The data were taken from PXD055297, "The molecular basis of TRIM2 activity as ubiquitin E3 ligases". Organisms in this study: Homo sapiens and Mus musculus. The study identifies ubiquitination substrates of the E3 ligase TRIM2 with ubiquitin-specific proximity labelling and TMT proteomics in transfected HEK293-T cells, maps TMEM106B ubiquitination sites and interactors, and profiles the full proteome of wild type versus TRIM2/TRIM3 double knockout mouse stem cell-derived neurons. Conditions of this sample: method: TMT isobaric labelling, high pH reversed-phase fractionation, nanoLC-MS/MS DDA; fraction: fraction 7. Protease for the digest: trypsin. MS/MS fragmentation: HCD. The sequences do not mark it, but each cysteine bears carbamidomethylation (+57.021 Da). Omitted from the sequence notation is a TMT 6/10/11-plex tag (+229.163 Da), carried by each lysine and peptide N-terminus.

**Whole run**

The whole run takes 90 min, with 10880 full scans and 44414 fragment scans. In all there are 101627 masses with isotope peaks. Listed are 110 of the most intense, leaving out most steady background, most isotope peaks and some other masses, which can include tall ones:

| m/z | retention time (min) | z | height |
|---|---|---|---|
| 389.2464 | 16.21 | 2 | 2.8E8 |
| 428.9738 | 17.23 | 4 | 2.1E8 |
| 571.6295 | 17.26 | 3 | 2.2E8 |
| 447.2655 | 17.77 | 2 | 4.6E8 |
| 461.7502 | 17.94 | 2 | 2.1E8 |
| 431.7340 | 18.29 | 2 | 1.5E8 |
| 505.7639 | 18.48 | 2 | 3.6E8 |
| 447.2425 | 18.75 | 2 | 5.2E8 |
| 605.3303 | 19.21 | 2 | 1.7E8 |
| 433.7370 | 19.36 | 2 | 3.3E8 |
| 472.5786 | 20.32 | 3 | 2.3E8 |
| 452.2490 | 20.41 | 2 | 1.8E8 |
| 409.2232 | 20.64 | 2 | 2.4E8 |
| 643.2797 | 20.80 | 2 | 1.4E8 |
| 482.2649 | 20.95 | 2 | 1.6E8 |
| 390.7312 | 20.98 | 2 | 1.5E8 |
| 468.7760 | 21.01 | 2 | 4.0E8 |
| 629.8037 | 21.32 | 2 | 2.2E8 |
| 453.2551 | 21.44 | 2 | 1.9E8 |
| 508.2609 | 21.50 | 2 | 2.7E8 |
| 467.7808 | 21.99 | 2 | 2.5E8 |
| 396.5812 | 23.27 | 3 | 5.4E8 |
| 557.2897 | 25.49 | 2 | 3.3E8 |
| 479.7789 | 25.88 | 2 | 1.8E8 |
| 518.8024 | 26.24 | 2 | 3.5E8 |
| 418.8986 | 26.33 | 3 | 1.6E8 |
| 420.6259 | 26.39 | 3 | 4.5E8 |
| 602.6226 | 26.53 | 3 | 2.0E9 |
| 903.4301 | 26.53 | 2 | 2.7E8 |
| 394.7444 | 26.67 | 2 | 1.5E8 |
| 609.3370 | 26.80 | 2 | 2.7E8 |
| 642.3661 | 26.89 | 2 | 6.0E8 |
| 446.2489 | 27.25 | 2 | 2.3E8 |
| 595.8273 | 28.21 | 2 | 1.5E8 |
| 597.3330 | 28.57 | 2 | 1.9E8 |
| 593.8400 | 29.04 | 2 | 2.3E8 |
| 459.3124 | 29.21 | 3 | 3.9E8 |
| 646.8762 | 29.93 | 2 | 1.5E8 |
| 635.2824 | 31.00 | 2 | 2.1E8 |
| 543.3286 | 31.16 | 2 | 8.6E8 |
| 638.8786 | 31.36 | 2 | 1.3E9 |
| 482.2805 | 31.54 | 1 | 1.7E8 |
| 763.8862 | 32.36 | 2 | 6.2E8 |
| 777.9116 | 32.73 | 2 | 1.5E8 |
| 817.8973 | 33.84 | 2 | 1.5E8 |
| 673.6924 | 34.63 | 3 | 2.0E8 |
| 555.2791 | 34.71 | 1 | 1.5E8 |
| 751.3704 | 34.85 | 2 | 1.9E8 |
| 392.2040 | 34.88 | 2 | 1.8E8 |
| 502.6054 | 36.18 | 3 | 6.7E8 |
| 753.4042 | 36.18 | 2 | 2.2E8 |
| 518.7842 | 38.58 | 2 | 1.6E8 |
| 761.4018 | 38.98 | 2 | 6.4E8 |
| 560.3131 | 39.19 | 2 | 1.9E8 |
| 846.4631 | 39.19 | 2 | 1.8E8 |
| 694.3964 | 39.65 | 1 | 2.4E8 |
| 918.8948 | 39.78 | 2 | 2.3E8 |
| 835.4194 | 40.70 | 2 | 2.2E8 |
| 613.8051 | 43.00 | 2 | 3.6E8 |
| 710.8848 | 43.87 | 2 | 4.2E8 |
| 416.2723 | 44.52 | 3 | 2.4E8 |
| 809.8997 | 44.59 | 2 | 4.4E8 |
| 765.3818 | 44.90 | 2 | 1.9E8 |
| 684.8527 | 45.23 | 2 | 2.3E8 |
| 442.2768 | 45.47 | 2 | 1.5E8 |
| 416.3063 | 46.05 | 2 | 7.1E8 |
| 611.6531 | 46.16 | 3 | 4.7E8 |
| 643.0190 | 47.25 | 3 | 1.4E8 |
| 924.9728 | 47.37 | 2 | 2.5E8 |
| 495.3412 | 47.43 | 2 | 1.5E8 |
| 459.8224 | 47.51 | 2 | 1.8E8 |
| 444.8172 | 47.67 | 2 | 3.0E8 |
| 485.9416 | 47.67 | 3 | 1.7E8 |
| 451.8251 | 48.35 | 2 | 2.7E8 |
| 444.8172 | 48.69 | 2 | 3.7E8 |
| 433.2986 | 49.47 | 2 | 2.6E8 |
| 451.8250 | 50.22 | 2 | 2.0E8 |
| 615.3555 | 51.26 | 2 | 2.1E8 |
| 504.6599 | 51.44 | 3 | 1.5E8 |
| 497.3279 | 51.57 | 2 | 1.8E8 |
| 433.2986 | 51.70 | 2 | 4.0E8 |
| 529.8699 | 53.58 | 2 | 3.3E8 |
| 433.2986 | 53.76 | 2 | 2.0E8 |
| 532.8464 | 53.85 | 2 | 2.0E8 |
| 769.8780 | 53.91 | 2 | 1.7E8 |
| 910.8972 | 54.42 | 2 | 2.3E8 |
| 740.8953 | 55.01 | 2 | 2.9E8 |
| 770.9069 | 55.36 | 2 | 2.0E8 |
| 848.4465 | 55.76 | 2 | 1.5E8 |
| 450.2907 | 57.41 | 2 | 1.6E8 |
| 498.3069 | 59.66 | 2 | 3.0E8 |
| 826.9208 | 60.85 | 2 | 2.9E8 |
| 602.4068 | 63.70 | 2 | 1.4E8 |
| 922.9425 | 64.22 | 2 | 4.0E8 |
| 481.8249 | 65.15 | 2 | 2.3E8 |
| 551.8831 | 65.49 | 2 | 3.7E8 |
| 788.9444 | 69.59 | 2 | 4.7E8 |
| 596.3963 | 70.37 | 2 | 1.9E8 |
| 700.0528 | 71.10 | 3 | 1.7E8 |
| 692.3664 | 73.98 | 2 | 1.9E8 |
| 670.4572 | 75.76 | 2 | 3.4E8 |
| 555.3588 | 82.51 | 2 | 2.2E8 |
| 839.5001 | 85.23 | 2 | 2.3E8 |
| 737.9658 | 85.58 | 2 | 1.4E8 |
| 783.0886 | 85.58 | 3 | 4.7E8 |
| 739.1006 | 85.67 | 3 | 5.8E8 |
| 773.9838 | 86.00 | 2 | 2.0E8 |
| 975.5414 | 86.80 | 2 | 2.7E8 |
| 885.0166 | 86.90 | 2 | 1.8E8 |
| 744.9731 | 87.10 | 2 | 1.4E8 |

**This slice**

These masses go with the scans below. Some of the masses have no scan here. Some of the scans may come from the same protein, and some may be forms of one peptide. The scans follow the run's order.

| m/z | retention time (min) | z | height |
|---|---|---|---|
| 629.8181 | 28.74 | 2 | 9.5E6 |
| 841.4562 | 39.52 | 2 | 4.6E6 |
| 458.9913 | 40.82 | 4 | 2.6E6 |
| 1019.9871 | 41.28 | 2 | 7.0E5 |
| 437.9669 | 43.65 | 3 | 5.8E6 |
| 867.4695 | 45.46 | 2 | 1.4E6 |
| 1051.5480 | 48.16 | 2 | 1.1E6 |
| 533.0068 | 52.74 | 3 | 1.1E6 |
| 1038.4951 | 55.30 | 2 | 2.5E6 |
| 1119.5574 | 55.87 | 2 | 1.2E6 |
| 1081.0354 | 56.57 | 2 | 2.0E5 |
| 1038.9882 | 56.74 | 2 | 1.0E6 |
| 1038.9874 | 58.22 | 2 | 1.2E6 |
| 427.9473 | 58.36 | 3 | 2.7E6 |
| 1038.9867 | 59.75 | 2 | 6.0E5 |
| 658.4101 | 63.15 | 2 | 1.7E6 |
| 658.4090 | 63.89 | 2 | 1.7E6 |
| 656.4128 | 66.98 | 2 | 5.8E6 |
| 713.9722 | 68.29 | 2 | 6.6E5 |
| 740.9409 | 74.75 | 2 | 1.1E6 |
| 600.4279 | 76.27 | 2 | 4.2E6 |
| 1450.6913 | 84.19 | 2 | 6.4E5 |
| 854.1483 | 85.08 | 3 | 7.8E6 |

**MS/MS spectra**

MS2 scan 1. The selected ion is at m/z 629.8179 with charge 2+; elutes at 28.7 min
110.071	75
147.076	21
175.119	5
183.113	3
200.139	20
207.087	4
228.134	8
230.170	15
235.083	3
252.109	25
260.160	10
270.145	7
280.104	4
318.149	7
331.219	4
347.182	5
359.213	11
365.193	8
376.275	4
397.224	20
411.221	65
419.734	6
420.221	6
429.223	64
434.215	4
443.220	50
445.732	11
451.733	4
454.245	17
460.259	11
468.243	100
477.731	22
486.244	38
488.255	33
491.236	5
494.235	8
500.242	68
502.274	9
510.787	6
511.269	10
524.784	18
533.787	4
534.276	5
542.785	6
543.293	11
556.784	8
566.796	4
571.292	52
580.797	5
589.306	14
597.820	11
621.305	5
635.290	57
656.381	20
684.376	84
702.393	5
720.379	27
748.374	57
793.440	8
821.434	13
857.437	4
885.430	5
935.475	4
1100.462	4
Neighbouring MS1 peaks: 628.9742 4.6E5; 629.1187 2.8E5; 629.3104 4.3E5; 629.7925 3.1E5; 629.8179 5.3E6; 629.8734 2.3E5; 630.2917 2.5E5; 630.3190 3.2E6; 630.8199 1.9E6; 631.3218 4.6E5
Best hit: EEM(ox)IHNLQ, 0.99
From: 26S proteasome non-ATPase regulatory subunit 12 (Psmd12, Q9D8W5)
Peak labels: 684.376 [b4-CH4SO], 110.071 [imm H], 500.242 [b6²⁺], 748.374 [b4], 635.290 [b3], 571.292 [b3-CH4SO], 443.220 [b5²⁺], 488.255 [b2], 720.379 [a4], 147.076 [y1], 230.170 [intact tag], 821.434 [b5-CH4SO], 597.820 [parent-CH4SO²⁺], 359.213 [b1], 460.259 [a2], 260.160 [y2], 556.784 [b7²⁺], 494.235 [y4-NH3], 365.193 [int IHN], 491.236 [b6-H2O²⁺], 885.430 [b5], 621.305 [parent-NH3²⁺], 935.475 [b6-CH4SO], 434.215 [b5-H2O²⁺], 331.219 [a1], 857.437 [a5]

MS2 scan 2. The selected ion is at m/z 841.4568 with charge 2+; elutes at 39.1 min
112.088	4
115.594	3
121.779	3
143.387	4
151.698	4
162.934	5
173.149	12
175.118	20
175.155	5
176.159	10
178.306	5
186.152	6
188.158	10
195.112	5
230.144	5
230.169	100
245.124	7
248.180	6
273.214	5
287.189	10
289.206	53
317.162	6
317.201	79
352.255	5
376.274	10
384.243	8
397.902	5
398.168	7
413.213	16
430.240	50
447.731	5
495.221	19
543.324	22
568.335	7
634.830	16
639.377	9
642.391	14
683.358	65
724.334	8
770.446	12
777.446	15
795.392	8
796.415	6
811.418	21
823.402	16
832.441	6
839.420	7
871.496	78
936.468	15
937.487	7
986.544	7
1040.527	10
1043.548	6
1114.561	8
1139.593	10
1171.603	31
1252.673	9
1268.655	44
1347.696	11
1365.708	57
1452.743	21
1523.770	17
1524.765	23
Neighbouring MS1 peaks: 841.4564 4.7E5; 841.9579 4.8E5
Best hit: SPPGAGDTQVLPASR, 0.99
From: Reticulophagy regulator 3 (Retreg3, Q9CQV4)
Peak labels: 230.169 [intact tag], 317.201 [b1], 871.496 [y8], 683.358 [y14²⁺], 1365.708 [y14], 289.206 [a1], 430.240 [y4], 1268.655 [y13], 1171.603 [y12], 543.324 [y5], 811.418 [b7], 175.118 [y1], 495.221 [int PPGAGD], 634.830 [y13²⁺], 413.213 [y4-NH3], 642.391 [y6], 770.446 [y7], 1347.696 [y14-H2O], 1040.527 [b9], 1139.593 [b10], 1252.673 [b11], 398.168 [int PGAGD], 568.335 [b4], 245.124 [y2-NH3], 1043.548 [y10], 832.441 [parent-H2O²⁺], 195.112 [int PP], 112.088 [imm R-NH3]

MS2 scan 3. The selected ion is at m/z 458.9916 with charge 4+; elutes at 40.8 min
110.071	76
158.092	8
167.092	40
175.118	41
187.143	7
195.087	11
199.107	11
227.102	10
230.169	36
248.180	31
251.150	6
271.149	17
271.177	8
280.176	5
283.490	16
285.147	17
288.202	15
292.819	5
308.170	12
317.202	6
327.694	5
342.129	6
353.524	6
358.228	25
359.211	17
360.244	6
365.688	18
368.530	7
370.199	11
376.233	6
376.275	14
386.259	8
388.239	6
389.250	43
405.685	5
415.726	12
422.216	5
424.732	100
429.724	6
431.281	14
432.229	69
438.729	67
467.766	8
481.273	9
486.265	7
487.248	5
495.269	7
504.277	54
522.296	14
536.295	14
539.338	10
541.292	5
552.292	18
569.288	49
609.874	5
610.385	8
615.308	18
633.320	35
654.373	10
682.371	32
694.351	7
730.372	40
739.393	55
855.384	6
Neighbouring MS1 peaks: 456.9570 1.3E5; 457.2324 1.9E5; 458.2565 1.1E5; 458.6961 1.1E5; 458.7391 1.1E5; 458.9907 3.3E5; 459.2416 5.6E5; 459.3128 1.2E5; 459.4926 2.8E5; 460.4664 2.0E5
Best hit: SDHLGHLNPEDTLR, 0.99
From: Histone-lysine N-methyltransferase SETD2 (Setd2, E9Q5F9)
Peak labels: 110.071 [imm H], 432.229 [b2], 438.729 [b6²⁺], 739.393 [b5], 504.277 [y4], 569.288 [b3], 389.250 [y3], 175.118 [y1], 730.372 [y6], 167.092 [int GH-CO], 230.169 [intact tag], 633.320 [y5], 682.371 [b4], 552.292 [b8²⁺], 615.308 [y5-H2O], 365.688 [y6²⁺], 285.147 [b3²⁺], 288.202 [y2], 308.170 [int HLG], 370.199 [b5²⁺], 199.107 [int PE-CO], 195.087 [int GH], 654.373 [a4], 227.102 [int PE], 271.177 [y2-NH3], 158.092 [y1-NH3], 368.530 [b8³⁺], 495.269 [b7²⁺], 486.265 [y4-H2O], 342.129 [int PED], 251.150 [int HL], 429.724 [b6-H2O²⁺], 317.202 [b1], 541.292 [a3], 422.216 [int GHLN], 487.248 [y4-NH3], 292.819 [b6³⁺]

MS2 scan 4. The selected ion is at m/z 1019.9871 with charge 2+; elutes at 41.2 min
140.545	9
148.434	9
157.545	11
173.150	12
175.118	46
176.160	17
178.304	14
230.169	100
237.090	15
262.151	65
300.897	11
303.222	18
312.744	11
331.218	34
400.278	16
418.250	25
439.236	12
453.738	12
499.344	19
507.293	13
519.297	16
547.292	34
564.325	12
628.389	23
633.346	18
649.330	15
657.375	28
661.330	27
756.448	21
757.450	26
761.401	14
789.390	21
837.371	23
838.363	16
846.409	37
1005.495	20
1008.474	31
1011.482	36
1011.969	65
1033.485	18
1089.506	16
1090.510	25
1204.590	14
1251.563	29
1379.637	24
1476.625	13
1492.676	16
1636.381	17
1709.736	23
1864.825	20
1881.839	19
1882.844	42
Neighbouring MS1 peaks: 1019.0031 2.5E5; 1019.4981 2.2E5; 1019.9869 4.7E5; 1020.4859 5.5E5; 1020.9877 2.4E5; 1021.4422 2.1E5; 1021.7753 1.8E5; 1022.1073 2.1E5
Best hit: TSENQGWGLGTNSSESR, 0.99
From: Ataxin-7-like protein 3 (Atxn7l3, A2AWT3)
Peak labels: 230.169 [intact tag], 262.151 [y2], 175.118 [y1], 846.409 [b6], 1011.482 [parent-NH3²⁺], 331.218 [b1], 547.292 [b3], 661.330 [b4], 418.250 [b2], 837.371 [y8], 789.390 [b5], 1864.825 [b16], 303.222 [a1], 1492.676 [y14], 1089.506 [b8], 519.297 [a3], 761.401 [a5]

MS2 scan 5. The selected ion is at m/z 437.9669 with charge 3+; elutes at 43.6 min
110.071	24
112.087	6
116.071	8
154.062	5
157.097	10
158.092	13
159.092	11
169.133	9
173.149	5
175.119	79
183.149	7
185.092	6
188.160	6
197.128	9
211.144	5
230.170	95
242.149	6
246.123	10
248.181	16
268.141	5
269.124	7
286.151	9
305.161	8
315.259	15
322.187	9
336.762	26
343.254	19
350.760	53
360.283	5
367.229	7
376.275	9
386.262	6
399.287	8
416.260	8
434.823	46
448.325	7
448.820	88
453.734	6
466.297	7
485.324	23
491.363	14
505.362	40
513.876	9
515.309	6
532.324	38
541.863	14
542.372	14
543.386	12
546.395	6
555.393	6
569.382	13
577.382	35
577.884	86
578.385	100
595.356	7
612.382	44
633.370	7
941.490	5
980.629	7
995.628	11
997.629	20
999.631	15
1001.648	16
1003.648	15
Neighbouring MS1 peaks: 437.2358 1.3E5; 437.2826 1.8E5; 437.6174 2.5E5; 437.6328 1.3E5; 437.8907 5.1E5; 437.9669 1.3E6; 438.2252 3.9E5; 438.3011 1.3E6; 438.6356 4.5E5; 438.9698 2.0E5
Best hit: LKPVLQR, 0.99
From: Reticulophagy regulator 3 (Retreg3, Q9CQV4) (or a close relative)
Peak labels: 230.170 [intact tag], 448.820 [b4²⁺], 175.119 [y1], 350.760 [b2²⁺], 612.382 [y5], 505.362 [b5²⁺], 485.324 [y6²⁺], 343.254 [b1], 315.259 [a1], 158.092 [y1-NH3], 286.151 [y2-NH3], 416.260 [y3], 399.287 [b3²⁺], 595.356 [y5-NH3], 112.087 [imm R-NH3]

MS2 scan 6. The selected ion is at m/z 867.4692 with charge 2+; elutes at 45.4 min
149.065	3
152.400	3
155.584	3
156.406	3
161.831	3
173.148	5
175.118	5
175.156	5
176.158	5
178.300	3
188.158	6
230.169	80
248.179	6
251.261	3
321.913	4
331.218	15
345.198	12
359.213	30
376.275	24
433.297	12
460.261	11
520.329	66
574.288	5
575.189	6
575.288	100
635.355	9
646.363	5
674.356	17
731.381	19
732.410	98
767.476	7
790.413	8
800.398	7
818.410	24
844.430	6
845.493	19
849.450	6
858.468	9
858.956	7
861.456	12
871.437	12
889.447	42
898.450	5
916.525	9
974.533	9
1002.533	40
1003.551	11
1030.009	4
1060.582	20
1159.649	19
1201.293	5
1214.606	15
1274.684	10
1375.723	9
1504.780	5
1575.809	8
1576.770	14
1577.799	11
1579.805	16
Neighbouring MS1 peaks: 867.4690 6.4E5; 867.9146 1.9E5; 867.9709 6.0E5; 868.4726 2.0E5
Best hit: ETDVGSALPDSGK, 0.99
From: Histone-lysine N-methyltransferase SETD2 (Setd2, E9Q5F9)
Peak labels: 575.288 [b3], 732.410 [y5], 230.169 [intact tag], 520.329 [y3], 889.447 [b7], 1002.533 [b8], 359.213 [b1], 818.410 [b6], 376.275 [y1], 1060.582 [y9], 845.493 [y6], 731.381 [b5], 1159.649 [y10], 674.356 [b4], 331.218 [a1], 1214.606 [b10], 433.297 [y2], 861.456 [a7], 871.437 [b7-H2O], 1003.551 [y8], 460.261 [b2], 1274.684 [y11], 916.525 [y7], 858.468 [parent-H2O²⁺], 974.533 [a8], 1375.723 [y12], 635.355 [y4], 790.413 [a6], 800.398 [b6-H2O], 858.956 [parent-NH3²⁺], 646.363 [a4]

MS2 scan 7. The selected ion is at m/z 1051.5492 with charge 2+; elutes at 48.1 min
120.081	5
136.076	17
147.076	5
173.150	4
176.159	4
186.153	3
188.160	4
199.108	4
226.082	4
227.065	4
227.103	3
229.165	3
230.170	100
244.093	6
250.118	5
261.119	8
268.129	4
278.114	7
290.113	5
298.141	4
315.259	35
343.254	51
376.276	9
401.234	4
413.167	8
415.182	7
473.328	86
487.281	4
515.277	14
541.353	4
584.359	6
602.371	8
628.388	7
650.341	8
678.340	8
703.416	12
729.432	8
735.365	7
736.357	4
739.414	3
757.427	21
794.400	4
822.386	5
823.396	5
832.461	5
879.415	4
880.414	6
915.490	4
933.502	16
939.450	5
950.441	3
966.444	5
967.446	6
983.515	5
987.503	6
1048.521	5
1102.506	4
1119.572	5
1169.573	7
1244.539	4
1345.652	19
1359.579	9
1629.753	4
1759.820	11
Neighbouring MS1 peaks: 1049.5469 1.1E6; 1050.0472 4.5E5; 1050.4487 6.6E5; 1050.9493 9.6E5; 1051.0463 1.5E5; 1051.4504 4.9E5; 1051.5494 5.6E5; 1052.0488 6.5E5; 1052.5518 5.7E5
Best hit: LPTSEPEADTETEPK, 0.99
From: Histone-lysine N-methyltransferase SETD2 (Setd2, E9Q5F9)
Peak labels: 230.170 [intact tag], 473.328 [y2], 343.254 [b1], 315.259 [a1], 757.427 [b5], 1345.652 [y10], 933.502 [y6], 703.416 [y4], 1759.820 [y14], 376.276 [y1], 729.432 [a5], 602.371 [y3], 413.167 [int PEAD], 415.182 [int PTSE], 1169.573 [b9], 628.388 [b4], 880.414 [y14²⁺], 584.359 [y3-H2O], 1119.572 [y8], 823.396 [y13-NH3²⁺], 1048.521 [y7], 832.461 [y5], 983.515 [b7], 915.490 [y6-H2O], 199.108 [int PT], 541.353 [b3], 298.141 [int PEA], 1629.753 [b13], 227.103 [int EP], 739.414 [b5-H2O]

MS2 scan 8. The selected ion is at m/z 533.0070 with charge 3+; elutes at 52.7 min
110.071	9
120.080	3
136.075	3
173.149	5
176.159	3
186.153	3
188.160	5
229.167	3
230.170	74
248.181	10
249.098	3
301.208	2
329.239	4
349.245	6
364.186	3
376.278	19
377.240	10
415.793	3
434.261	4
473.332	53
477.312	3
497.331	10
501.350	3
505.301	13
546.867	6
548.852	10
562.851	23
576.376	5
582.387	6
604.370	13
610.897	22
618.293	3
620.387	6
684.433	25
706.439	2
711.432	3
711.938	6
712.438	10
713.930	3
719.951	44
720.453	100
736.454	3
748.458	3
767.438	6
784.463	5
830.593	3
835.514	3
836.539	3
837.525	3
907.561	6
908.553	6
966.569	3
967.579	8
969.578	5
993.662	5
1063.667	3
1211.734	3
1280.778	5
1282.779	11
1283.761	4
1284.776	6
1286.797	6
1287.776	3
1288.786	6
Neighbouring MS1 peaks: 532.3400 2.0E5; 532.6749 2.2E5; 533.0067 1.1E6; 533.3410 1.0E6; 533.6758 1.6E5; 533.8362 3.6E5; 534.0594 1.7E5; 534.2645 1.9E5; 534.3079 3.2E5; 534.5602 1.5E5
Best hit: FGAVYKPK, 0.99
From: Histone-lysine N-methyltransferase SETD2 (Setd2, E9Q5F9)
Peak labels: 230.170 [intact tag], 473.332 [y2], 562.851 [b6²⁺], 610.897 [y7²⁺], 376.278 [y1], 604.370 [b4], 505.301 [b3], 377.240 [b1], 497.331 [y4²⁺], 582.387 [y6²⁺], 349.245 [a1], 767.438 [b5], 546.867 [y5²⁺], 993.662 [y4], 576.376 [a4], 434.261 [b2], 120.080 [imm F], 830.593 [y3], 136.075 [imm Y]

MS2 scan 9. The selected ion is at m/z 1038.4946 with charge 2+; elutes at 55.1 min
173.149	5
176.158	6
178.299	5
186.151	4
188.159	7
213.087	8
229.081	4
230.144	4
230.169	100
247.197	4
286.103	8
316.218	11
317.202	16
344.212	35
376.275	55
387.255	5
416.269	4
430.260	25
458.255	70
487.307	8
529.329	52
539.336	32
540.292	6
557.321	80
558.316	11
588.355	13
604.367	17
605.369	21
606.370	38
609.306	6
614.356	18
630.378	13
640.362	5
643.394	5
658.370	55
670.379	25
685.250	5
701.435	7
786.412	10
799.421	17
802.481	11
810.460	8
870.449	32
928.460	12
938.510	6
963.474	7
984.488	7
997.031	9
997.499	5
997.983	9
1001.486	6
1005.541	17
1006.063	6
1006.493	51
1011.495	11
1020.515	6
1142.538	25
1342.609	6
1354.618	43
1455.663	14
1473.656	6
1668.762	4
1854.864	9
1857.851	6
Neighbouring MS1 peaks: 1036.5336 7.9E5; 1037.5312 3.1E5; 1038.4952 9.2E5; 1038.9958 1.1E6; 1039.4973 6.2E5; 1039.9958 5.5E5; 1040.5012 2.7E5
Best hit: NNVTPDMM(ox)EEMYK, 0.90; or NNVTPDM(ox)MEEMYK, 0.05
From: Large ribosomal subunit protein uL18 (Rpl5, P47962)
Peak labels (first sequence): 230.169 [intact tag], 557.321 [b3], 458.255 [b2], 376.275 [y1], 658.370 [b4], 529.329 [a3], 1006.493 [parent-CH4SO²⁺], 1354.618 [y9-CH4SO], 344.212 [b1], 870.449 [b6], 539.336 [y2], 430.260 [a2], 670.379 [y3], 1142.538 [y7-CH4SO], 799.421 [y4], 1455.663 [y10-CH4SO], 630.378 [a4], 928.460 [y5], 1011.495 [y6-CH4SO], 316.218 [a1], 213.087 [int PD], 540.292 [b3-NH3], 1342.609 [b10-CH4SO], 1473.656 [b11-CH4SO], 1001.486 [b7], 640.362 [b4-H2O]

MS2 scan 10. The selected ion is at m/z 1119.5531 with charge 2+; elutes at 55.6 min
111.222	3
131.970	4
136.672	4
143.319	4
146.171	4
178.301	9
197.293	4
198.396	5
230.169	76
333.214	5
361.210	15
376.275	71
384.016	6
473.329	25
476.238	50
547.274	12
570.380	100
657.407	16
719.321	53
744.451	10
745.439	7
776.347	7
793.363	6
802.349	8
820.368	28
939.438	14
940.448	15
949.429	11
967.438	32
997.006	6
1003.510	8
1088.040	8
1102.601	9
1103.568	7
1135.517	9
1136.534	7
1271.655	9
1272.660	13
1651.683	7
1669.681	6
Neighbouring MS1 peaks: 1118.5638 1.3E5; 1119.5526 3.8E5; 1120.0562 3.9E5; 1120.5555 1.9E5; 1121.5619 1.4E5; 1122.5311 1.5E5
Best hit: MDAGDTFPATEESSPPK, 0.99
From: Histone-lysine N-methyltransferase SETD2 (Setd2, E9Q5F9)
Peak labels: 570.380 [y3], 230.169 [intact tag], 376.275 [y1], 719.321 [b5], 476.238 [b2], 967.438 [b7], 820.368 [b6], 473.329 [y2], 657.407 [y4], 361.210 [b1], 939.438 [y16²⁺], 1272.660 [y10 M+1], 547.274 [b3], 949.429 [b7-H2O], 744.451 [y5], 1271.655 [y10], 1135.517 [b9], 802.349 [b6-H2O], 1103.568 [y8], 333.214 [a1]

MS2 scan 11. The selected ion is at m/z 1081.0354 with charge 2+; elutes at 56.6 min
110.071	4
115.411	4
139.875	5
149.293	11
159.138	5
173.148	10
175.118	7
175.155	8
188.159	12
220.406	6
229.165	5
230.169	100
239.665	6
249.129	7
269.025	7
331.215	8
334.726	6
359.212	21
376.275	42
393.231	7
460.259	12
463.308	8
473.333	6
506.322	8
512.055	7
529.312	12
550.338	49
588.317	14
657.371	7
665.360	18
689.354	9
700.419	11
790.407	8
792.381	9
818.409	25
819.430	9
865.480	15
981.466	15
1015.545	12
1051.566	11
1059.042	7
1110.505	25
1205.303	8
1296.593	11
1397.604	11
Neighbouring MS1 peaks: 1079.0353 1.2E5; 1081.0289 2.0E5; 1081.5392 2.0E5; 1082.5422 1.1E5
Best hit: ETQTEYEWTVDSSK, 0.99
From: Desmoplakin (Dsp, E9Q557)
Peak labels: 230.169 [intact tag], 550.338 [y3], 376.275 [y1], 1110.505 [b7], 818.409 [b5], 359.212 [b1], 665.360 [y4], 981.466 [b6], 865.480 [y6], 588.317 [b3], 460.259 [b2], 1296.593 [b8], 1051.566 [y7], 689.354 [b4], 463.308 [y2], 331.215 [a1], 790.407 [a5]

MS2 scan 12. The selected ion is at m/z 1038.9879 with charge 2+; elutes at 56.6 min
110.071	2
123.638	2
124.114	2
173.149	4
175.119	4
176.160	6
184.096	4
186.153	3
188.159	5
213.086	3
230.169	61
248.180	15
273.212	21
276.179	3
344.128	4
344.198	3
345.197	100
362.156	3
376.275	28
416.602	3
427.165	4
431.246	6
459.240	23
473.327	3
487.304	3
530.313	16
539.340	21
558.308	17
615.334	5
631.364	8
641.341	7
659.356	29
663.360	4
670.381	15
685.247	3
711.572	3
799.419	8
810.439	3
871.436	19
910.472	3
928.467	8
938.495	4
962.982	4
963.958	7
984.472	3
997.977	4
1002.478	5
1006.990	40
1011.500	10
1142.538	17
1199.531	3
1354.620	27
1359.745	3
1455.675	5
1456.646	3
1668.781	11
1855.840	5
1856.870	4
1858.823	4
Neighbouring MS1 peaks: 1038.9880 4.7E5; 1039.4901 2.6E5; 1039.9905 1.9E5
Relative to scan 9, the neutral mass is about 0.99 Da heavier. The peaks in common include that scan's y1, y2, y3, y4 and y5. Moved by the same mass: scan 9's b1 to 345.197, b2 to 459.240, b3 to 558.308, b4 to 659.356, b6 to 871.436.
Best hit: N(deam)NVTPDMM(ox)EEMYK, 0.98
From: Large ribosomal subunit protein uL18 (Rpl5, P47962)
Peak labels: 345.197 [b1], 230.169 [intact tag], 1006.990 [parent-CH4SO²⁺], 659.356 [b4], 376.275 [y1], 1354.620 [y9-CH4SO], 459.240 [b2], 539.340 [y2], 871.436 [b6], 1142.538 [y7-CH4SO], 558.308 [b3], 530.313 [a3], 670.381 [y3], 1668.781 [y12-CH4SO], 1011.500 [y6-CH4SO], 928.467 [y5], 631.364 [a4], 799.419 [y4], 641.341 [b4-H2O], 431.246 [a2], 1002.478 [b7], 1455.675 [y10-CH4SO], 344.128 [int PDM], 984.472 [b7-H2O], 213.086 [int PD]

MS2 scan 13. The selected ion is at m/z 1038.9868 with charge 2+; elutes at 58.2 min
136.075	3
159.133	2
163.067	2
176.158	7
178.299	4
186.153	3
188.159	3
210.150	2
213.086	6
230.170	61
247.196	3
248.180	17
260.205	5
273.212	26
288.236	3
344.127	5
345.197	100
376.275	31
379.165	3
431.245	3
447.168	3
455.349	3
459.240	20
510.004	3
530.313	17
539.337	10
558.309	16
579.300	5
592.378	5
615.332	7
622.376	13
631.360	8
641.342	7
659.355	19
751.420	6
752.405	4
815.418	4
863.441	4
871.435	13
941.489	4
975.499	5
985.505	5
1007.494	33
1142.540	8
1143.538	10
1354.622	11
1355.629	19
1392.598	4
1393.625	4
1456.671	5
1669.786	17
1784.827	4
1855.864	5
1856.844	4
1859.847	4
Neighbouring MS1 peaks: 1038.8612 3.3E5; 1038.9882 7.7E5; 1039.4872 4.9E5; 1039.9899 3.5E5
Same precursor as scan 12, but 2 min later. A modification may sit on another residue here, which would move the fragments between the two sites. The peaks in common include that scan's b1, b2, b3, b4, b6, y1 and y2.
Best hit: N(deam)NVTPDMMEEM(ox)YK, 0.90
From: Large ribosomal subunit protein uL18 (Rpl5, P47962)
Peak labels: 345.197 [b1], 230.170 [intact tag], 376.275 [y1], 459.240 [b2], 659.355 [b4], 530.313 [a3], 558.309 [b3], 871.435 [b6], 622.376 [y3-CH4SO], 1354.622 [y9-CH4SO], 539.337 [y2], 1143.538 [y7-CH4SO M+1], 1142.540 [y7-CH4SO], 631.360 [a4], 641.342 [b4-H2O], 751.420 [y4-CH4SO], 213.086 [int PD], 344.127 [int PDM], 815.418 [y4], 431.245 [a2], 136.075 [imm Y]

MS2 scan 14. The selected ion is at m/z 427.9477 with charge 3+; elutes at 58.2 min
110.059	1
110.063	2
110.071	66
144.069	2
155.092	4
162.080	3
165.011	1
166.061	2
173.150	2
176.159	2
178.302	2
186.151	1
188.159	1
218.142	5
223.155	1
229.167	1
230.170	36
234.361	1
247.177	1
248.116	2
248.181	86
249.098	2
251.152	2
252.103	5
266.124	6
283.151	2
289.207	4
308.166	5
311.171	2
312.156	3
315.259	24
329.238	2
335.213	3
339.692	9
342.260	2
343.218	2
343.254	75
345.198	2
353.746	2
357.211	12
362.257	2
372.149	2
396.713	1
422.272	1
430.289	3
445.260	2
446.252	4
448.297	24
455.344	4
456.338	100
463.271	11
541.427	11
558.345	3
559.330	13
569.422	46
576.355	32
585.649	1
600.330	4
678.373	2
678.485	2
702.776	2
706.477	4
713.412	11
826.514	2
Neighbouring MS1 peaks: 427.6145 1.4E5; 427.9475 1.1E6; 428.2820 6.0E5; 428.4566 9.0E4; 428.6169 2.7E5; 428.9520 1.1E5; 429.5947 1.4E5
Best hit: LLLHEAK, 0.90
From: Exonuclease domain-containing protein (Isg20, Q3UW00)
Peak labels: 456.338 [b2], 343.254 [b1], 110.071 [imm H], 569.422 [b3], 230.170 [intact tag], 576.355 [y3], 315.259 [a1], 559.330 [y3-NH3], 357.211 [y4²⁺], 713.412 [y4], 541.427 [a3], 706.477 [b4], 430.289 [y2-NH3], 558.345 [y3-H2O], 353.746 [b4²⁺], 678.485 [a4], 251.152 [int LH], 422.272 [parent-NH3³⁺], 223.155 [int LH-CO]

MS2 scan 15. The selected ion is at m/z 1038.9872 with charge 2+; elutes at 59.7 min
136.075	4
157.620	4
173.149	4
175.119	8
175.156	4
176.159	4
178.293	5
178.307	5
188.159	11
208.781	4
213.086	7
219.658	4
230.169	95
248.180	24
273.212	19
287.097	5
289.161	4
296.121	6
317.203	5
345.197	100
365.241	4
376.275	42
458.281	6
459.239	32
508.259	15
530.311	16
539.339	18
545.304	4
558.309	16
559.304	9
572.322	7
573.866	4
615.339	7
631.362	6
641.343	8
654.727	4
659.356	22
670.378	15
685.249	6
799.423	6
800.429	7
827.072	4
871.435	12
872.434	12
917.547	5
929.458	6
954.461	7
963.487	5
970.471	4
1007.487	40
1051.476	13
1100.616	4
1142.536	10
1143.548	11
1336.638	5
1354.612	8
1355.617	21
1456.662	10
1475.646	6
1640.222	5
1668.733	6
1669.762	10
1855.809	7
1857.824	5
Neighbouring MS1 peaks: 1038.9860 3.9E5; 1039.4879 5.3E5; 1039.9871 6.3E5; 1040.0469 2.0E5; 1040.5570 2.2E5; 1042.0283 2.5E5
Same precursor as scan 13, but 2 min later. A modification may sit on another residue here, which would move the fragments between the two sites. The peaks in common include scan 13's b1, b2, b3, b4, b6, y1 and y2.
Best hit: N(deam)NVTPDM(ox)MEEMYK, 0.50; or N(deam)NVTPDMM(ox)EEMYK, 0.45
From: Large ribosomal subunit protein uL18 (Rpl5, P47962)
Peak labels (first sequence): 345.197 [b1], 230.169 [intact tag], 376.275 [y1], 459.239 [b2], 659.356 [b4], 539.339 [y2], 530.311 [a3], 558.309 [b3], 670.378 [y3], 872.434 [b6 M+1], 871.435 [b6], 1143.548 [y7-CH4SO M+1], 1142.536 [y7-CH4SO], 1354.612 [y9-CH4SO], 641.343 [b4-H2O], 799.423 [y4], 631.362 [a4], 317.203 [a1], 136.075 [imm Y]

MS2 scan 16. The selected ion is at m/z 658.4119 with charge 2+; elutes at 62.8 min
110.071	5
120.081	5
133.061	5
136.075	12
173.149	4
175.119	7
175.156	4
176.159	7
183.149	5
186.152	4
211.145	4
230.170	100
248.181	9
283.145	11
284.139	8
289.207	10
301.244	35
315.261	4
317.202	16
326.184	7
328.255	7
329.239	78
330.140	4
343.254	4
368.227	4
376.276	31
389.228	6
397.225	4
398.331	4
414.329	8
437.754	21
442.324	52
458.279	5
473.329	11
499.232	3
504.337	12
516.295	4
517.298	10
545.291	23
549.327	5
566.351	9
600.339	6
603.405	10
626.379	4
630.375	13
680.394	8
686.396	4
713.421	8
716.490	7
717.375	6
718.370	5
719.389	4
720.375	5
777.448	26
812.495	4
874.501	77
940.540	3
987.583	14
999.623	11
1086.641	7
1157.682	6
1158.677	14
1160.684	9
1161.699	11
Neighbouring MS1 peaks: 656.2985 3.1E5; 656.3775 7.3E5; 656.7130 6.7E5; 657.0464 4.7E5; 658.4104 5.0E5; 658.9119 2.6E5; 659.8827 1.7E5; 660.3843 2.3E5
Best hit: VLPPNW(kyn)K, 0.90
From: Histone-lysine N-methyltransferase SETD2 (Setd2, E9Q5F9) (or a close relative)
Peak labels: 230.170 [intact tag], 329.239 [b1], 874.501 [y5], 442.324 [b2], 301.244 [a1], 376.276 [y1], 777.448 [y4], 437.754 [y5²⁺], 987.583 [y6], 566.351 [y2], 414.329 [a2], 680.394 [y3], 389.228 [y4²⁺], 549.327 [y2-NH3], 183.149 [int LP-CO], 211.145 [int LP], 940.540 [b6], 499.232 [int PPNW(kyn)]

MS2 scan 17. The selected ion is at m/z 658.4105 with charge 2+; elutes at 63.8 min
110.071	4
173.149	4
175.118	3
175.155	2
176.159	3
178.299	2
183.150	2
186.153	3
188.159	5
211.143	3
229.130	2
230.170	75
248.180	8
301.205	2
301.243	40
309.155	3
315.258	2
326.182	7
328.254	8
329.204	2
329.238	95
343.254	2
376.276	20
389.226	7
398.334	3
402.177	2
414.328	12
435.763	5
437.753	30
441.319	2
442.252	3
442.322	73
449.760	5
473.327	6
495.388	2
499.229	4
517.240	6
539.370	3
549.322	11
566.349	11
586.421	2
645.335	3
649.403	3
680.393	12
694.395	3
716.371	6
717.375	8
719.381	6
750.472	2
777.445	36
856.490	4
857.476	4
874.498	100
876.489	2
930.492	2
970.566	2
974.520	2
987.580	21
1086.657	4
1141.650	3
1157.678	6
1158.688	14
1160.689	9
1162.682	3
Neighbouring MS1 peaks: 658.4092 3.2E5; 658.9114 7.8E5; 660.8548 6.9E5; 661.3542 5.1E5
Same precursor as scan 16. Recurring here: scan 16's y1, y2, y3, y4, y4²⁺, y5, y5²⁺ and y6.
Best hit: VLPPNW(kyn)K, 0.90
From: Histone-lysine N-methyltransferase SETD2 (Setd2, E9Q5F9) (or a close relative)
Peak labels: 874.498 [y5], 329.238 [b1], 230.170 [intact tag], 442.322 [b2], 301.243 [a1], 777.445 [y4], 437.753 [y5²⁺], 987.580 [y6], 376.276 [y1], 680.393 [y3], 414.328 [a2], 566.349 [y2], 549.322 [y2-NH3], 389.226 [y4²⁺], 857.476 [y5-NH3], 499.229 [int PPNW(kyn)], 539.370 [b3], 309.155 [int PPN], 649.403 [parent-H2O²⁺], 211.143 [int LP], 183.150 [int LP-CO], 750.472 [b5], 402.177 [int PNW(kyn)]

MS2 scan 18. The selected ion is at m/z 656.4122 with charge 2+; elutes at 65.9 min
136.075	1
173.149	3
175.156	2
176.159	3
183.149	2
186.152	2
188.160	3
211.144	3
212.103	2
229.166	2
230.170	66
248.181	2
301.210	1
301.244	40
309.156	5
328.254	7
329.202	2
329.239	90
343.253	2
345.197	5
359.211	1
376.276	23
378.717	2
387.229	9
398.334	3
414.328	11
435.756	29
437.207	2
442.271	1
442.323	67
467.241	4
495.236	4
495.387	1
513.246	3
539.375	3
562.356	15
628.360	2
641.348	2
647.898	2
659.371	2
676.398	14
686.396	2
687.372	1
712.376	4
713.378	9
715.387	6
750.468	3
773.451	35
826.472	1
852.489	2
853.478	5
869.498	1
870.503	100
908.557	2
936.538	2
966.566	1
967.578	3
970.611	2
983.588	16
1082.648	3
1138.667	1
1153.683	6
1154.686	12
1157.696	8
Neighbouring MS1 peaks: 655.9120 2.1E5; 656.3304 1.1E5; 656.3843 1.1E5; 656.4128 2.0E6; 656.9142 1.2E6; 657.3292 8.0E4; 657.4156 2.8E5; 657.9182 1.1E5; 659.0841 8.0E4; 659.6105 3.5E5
Against scan 17, the neutral mass is about 4.00 Da lighter. The peaks in common include scan 17's b1, b2, b3, b5 and y1. Shifted by that mass, divided by the ion's charge: scan 17's y2 to 562.356, y3 to 676.398, y4 to 773.451, y4²⁺ to 387.229, y5 to 870.503.
Best hit: VLPPNWK, 0.99
From: Histone-lysine N-methyltransferase SETD2 (Setd2, E9Q5F9) (or a close relative)
Peak labels: 870.503 [y5], 329.239 [b1], 442.323 [b2], 230.170 [intact tag], 301.244 [a1], 773.451 [y4], 435.756 [y5²⁺], 376.276 [y1], 983.588 [y6], 562.356 [y2], 676.398 [y3], 414.328 [a2], 387.229 [y4²⁺], 309.156 [int PPN], 853.478 [y5-NH3], 495.236 [int PPNW], 539.375 [b3], 750.468 [b5], 211.144 [int LP], 212.103 [int PN], 378.717 [y4-NH3²⁺], 647.898 [parent-NH3²⁺], 659.371 [y3-NH3], 183.149 [int LP-CO], 966.566 [y6-NH3]

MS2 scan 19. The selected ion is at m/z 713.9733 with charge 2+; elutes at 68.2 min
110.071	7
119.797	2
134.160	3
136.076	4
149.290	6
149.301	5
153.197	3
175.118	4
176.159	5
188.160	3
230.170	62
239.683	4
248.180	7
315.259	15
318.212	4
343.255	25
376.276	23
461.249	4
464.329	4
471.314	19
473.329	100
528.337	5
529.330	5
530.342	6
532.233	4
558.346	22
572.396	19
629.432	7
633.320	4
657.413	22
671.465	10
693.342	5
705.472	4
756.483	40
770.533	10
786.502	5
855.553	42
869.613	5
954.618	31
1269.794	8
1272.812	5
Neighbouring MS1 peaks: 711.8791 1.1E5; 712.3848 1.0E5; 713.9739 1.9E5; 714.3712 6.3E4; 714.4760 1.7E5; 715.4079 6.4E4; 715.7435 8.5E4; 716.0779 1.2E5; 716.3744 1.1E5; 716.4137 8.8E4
Best hit: LQSVVVVPK, 0.99
From: Histone-lysine N-methyltransferase SETD2 (Setd2, E9Q5F9)
Peak labels: 473.329 [y2], 230.170 [intact tag], 855.553 [b6], 756.483 [b5], 954.618 [b7], 343.255 [b1], 376.276 [y1], 558.346 [b3], 657.413 [b4], 572.396 [y3], 471.314 [b2], 315.259 [a1], 671.465 [y4], 770.533 [y5]

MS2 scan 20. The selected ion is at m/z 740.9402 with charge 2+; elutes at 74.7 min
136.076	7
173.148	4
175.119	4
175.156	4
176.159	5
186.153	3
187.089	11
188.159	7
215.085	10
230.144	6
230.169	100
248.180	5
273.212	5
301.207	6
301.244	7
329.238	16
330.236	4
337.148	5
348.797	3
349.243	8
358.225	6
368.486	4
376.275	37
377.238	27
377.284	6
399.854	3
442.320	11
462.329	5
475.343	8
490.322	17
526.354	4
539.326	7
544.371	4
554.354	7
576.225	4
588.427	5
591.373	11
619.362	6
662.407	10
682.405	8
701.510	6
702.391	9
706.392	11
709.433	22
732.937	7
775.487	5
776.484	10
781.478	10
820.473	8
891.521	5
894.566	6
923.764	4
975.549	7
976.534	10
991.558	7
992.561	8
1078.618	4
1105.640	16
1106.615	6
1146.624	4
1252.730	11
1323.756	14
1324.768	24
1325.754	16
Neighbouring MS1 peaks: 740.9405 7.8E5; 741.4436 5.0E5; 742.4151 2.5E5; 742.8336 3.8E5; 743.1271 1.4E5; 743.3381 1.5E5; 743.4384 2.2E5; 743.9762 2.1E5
Best hit: FLTALSNEK, 0.99
From: Histone-lysine N-methyltransferase SETD2 (Setd2, E9Q5F9)
Peak labels: 230.169 [intact tag], 376.275 [y1], 377.238 [b1], 490.322 [b2], 706.392 [y4], 591.373 [b3], 662.407 [b4], 349.243 [a1], 992.561 [y7 M+1], 991.558 [y7], 619.362 [y3], 775.487 [b5], 462.329 [a2]

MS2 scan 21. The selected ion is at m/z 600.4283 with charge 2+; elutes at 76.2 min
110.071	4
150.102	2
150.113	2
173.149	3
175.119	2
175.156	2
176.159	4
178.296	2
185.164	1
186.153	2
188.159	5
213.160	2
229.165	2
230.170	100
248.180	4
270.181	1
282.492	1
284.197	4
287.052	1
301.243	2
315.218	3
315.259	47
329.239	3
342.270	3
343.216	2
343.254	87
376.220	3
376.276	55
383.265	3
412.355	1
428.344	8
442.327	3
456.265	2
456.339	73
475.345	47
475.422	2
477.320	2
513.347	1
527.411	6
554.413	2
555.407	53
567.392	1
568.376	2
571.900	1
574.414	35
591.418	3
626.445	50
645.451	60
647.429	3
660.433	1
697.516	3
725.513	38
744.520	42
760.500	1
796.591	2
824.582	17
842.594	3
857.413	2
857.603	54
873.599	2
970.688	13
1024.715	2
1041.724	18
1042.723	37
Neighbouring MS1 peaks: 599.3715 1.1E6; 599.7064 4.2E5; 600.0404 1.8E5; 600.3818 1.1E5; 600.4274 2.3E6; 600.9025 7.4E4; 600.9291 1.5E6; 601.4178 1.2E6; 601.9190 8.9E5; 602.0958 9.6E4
Best hit: ILVAVVK, 0.90
From: 26S proteasome non-ATPase regulatory subunit 12 (Psmd12, Q9D8W5) (or a close relative)
Peak labels: 230.170 [intact tag], 343.254 [b1], 456.339 [b2], 645.451 [y4], 376.276 [y1], 857.603 [y6], 555.407 [b3], 626.445 [b4], 315.259 [a1], 475.345 [y2], 744.520 [y5], 725.513 [b5], 574.414 [y3], 824.582 [b6], 428.344 [a2], 527.411 [a3], 284.197 [int LVA], 383.265 [int LVAV], 591.418 [parent-H2O²⁺], 697.516 [a5], 796.591 [a6], 213.160 [int LV], 270.181 [int VAV], 185.164 [int LV-CO]

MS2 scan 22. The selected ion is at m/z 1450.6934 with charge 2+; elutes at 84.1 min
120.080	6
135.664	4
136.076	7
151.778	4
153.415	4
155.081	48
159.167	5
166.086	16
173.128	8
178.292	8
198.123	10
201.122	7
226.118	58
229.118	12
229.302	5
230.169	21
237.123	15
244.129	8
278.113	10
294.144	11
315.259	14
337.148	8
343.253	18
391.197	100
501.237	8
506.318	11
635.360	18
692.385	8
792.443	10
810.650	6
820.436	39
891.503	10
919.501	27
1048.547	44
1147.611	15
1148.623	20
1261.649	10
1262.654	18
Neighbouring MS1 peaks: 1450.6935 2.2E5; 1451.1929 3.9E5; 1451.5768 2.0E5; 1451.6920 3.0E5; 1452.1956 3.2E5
Best hit: IYEGQVEVNGGEYNVESIDGQPGAF, 0.99
From: Large ribosomal subunit protein uL18 (Rpl5, P47962)
Peak labels: 391.197 [y4], 226.118 [int QP], 155.081 [int PG], 1048.547 [b7], 820.436 [b5], 919.501 [b6], 230.169 [intact tag], 1148.623 [b8 M+1], 635.360 [b3], 343.253 [b1], 166.086 [y1], 1147.611 [b8], 237.123 [y2], 315.259 [a1], 229.118 [int VE], 506.318 [b2], 294.144 [y3], 198.123 [int QP-CO], 792.443 [a5], 1261.649 [b9], 278.113 [int YN], 173.128 [int SI-CO], 692.385 [b4], 136.076 [imm Y], 201.122 [int SI], 120.080 [imm F]

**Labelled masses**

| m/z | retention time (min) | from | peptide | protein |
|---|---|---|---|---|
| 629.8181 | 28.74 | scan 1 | EEM(ox)IHNLQ | Psmd12 |
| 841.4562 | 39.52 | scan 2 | SPPGAGDTQVLPASR | Retreg3 |
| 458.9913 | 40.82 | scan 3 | SDHLGHLNPEDTLR | Setd2 |
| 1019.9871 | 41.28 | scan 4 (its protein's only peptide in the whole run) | TSENQGWGLGTNSSESR | Atxn7l3 (rests on one peptide) |
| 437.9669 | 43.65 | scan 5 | LKPVLQR | Retreg3 (or a close relative) |
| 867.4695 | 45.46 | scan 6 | ETDVGSALPDSGK | Setd2 |
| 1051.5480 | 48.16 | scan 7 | LPTSEPEADTETEPK | Setd2 |
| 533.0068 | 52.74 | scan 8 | FGAVYKPK | Setd2 |
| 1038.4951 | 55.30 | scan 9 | NNVTPDMM(ox)EEMYK (site uncertain) | Rpl5 |
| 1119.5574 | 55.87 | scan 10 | MDAGDTFPATEESSPPK | Setd2 |
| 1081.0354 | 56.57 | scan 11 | ETQTEYEWTVDSSK | Dsp |
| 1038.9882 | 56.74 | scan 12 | N(deam)NVTPDMM(ox)EEMYK | Rpl5 |
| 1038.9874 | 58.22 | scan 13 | N(deam)NVTPDMMEEM(ox)YK | Rpl5 |
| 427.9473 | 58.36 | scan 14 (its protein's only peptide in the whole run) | LLLHEAK | Isg20 (rests on one peptide) |
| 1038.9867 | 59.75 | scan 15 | N(deam)NVTPDM(ox)MEEMYK (site uncertain) | Rpl5 |
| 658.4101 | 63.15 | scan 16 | VLPPNW(kyn)K | Setd2 (or a close relative) |
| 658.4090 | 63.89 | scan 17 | VLPPNW(kyn)K | Setd2 (or a close relative) |
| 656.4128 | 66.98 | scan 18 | VLPPNWK | Setd2 (or a close relative) |
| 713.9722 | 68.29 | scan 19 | LQSVVVVPK | Setd2 |
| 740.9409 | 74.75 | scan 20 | FLTALSNEK | Setd2 |
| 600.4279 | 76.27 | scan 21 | ILVAVVK | Psmd12 (or a close relative) |
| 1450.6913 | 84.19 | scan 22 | IYEGQVEVNGGEYNVESIDGQPGAF | Rpl5 |
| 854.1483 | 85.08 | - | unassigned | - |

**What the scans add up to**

- Scans 1 and 21: 2 peptides of 26S proteasome non-ATPase regulatory subunit 12 (Psmd12, Q9D8W5). These scans cover residues 66-72 and 449-456 of its 456 residues. 1 of the peptides could also come from a close relative.
- Scans 2 and 5: 2 peptides of Reticulophagy regulator 3 (Retreg3, Q9CQV4). These scans cover residues 219-225 and 360-374 of its 466 residues. 1 of the peptides could also come from a close relative.
- Scans 3, 6, 7, 8, 10, 16, 17, 18, 19 and 20: 8 peptides of Histone-lysine N-methyltransferase SETD2 (Setd2, E9Q5F9). These scans cover residues 89-97, 119-135, 911-923, 1045-1053, 1152-1165, 1923-1937, 2363-2369 and 2524-2531 of its 2537 residues. 1 of the peptides could also come from a close relative.
- Scans 9, 12, 13, 15 and 22: 2 peptides of Large ribosomal subunit protein uL18 (Rpl5, P47962). These scans cover residues 118-142 and 229-241 of its 297 residues.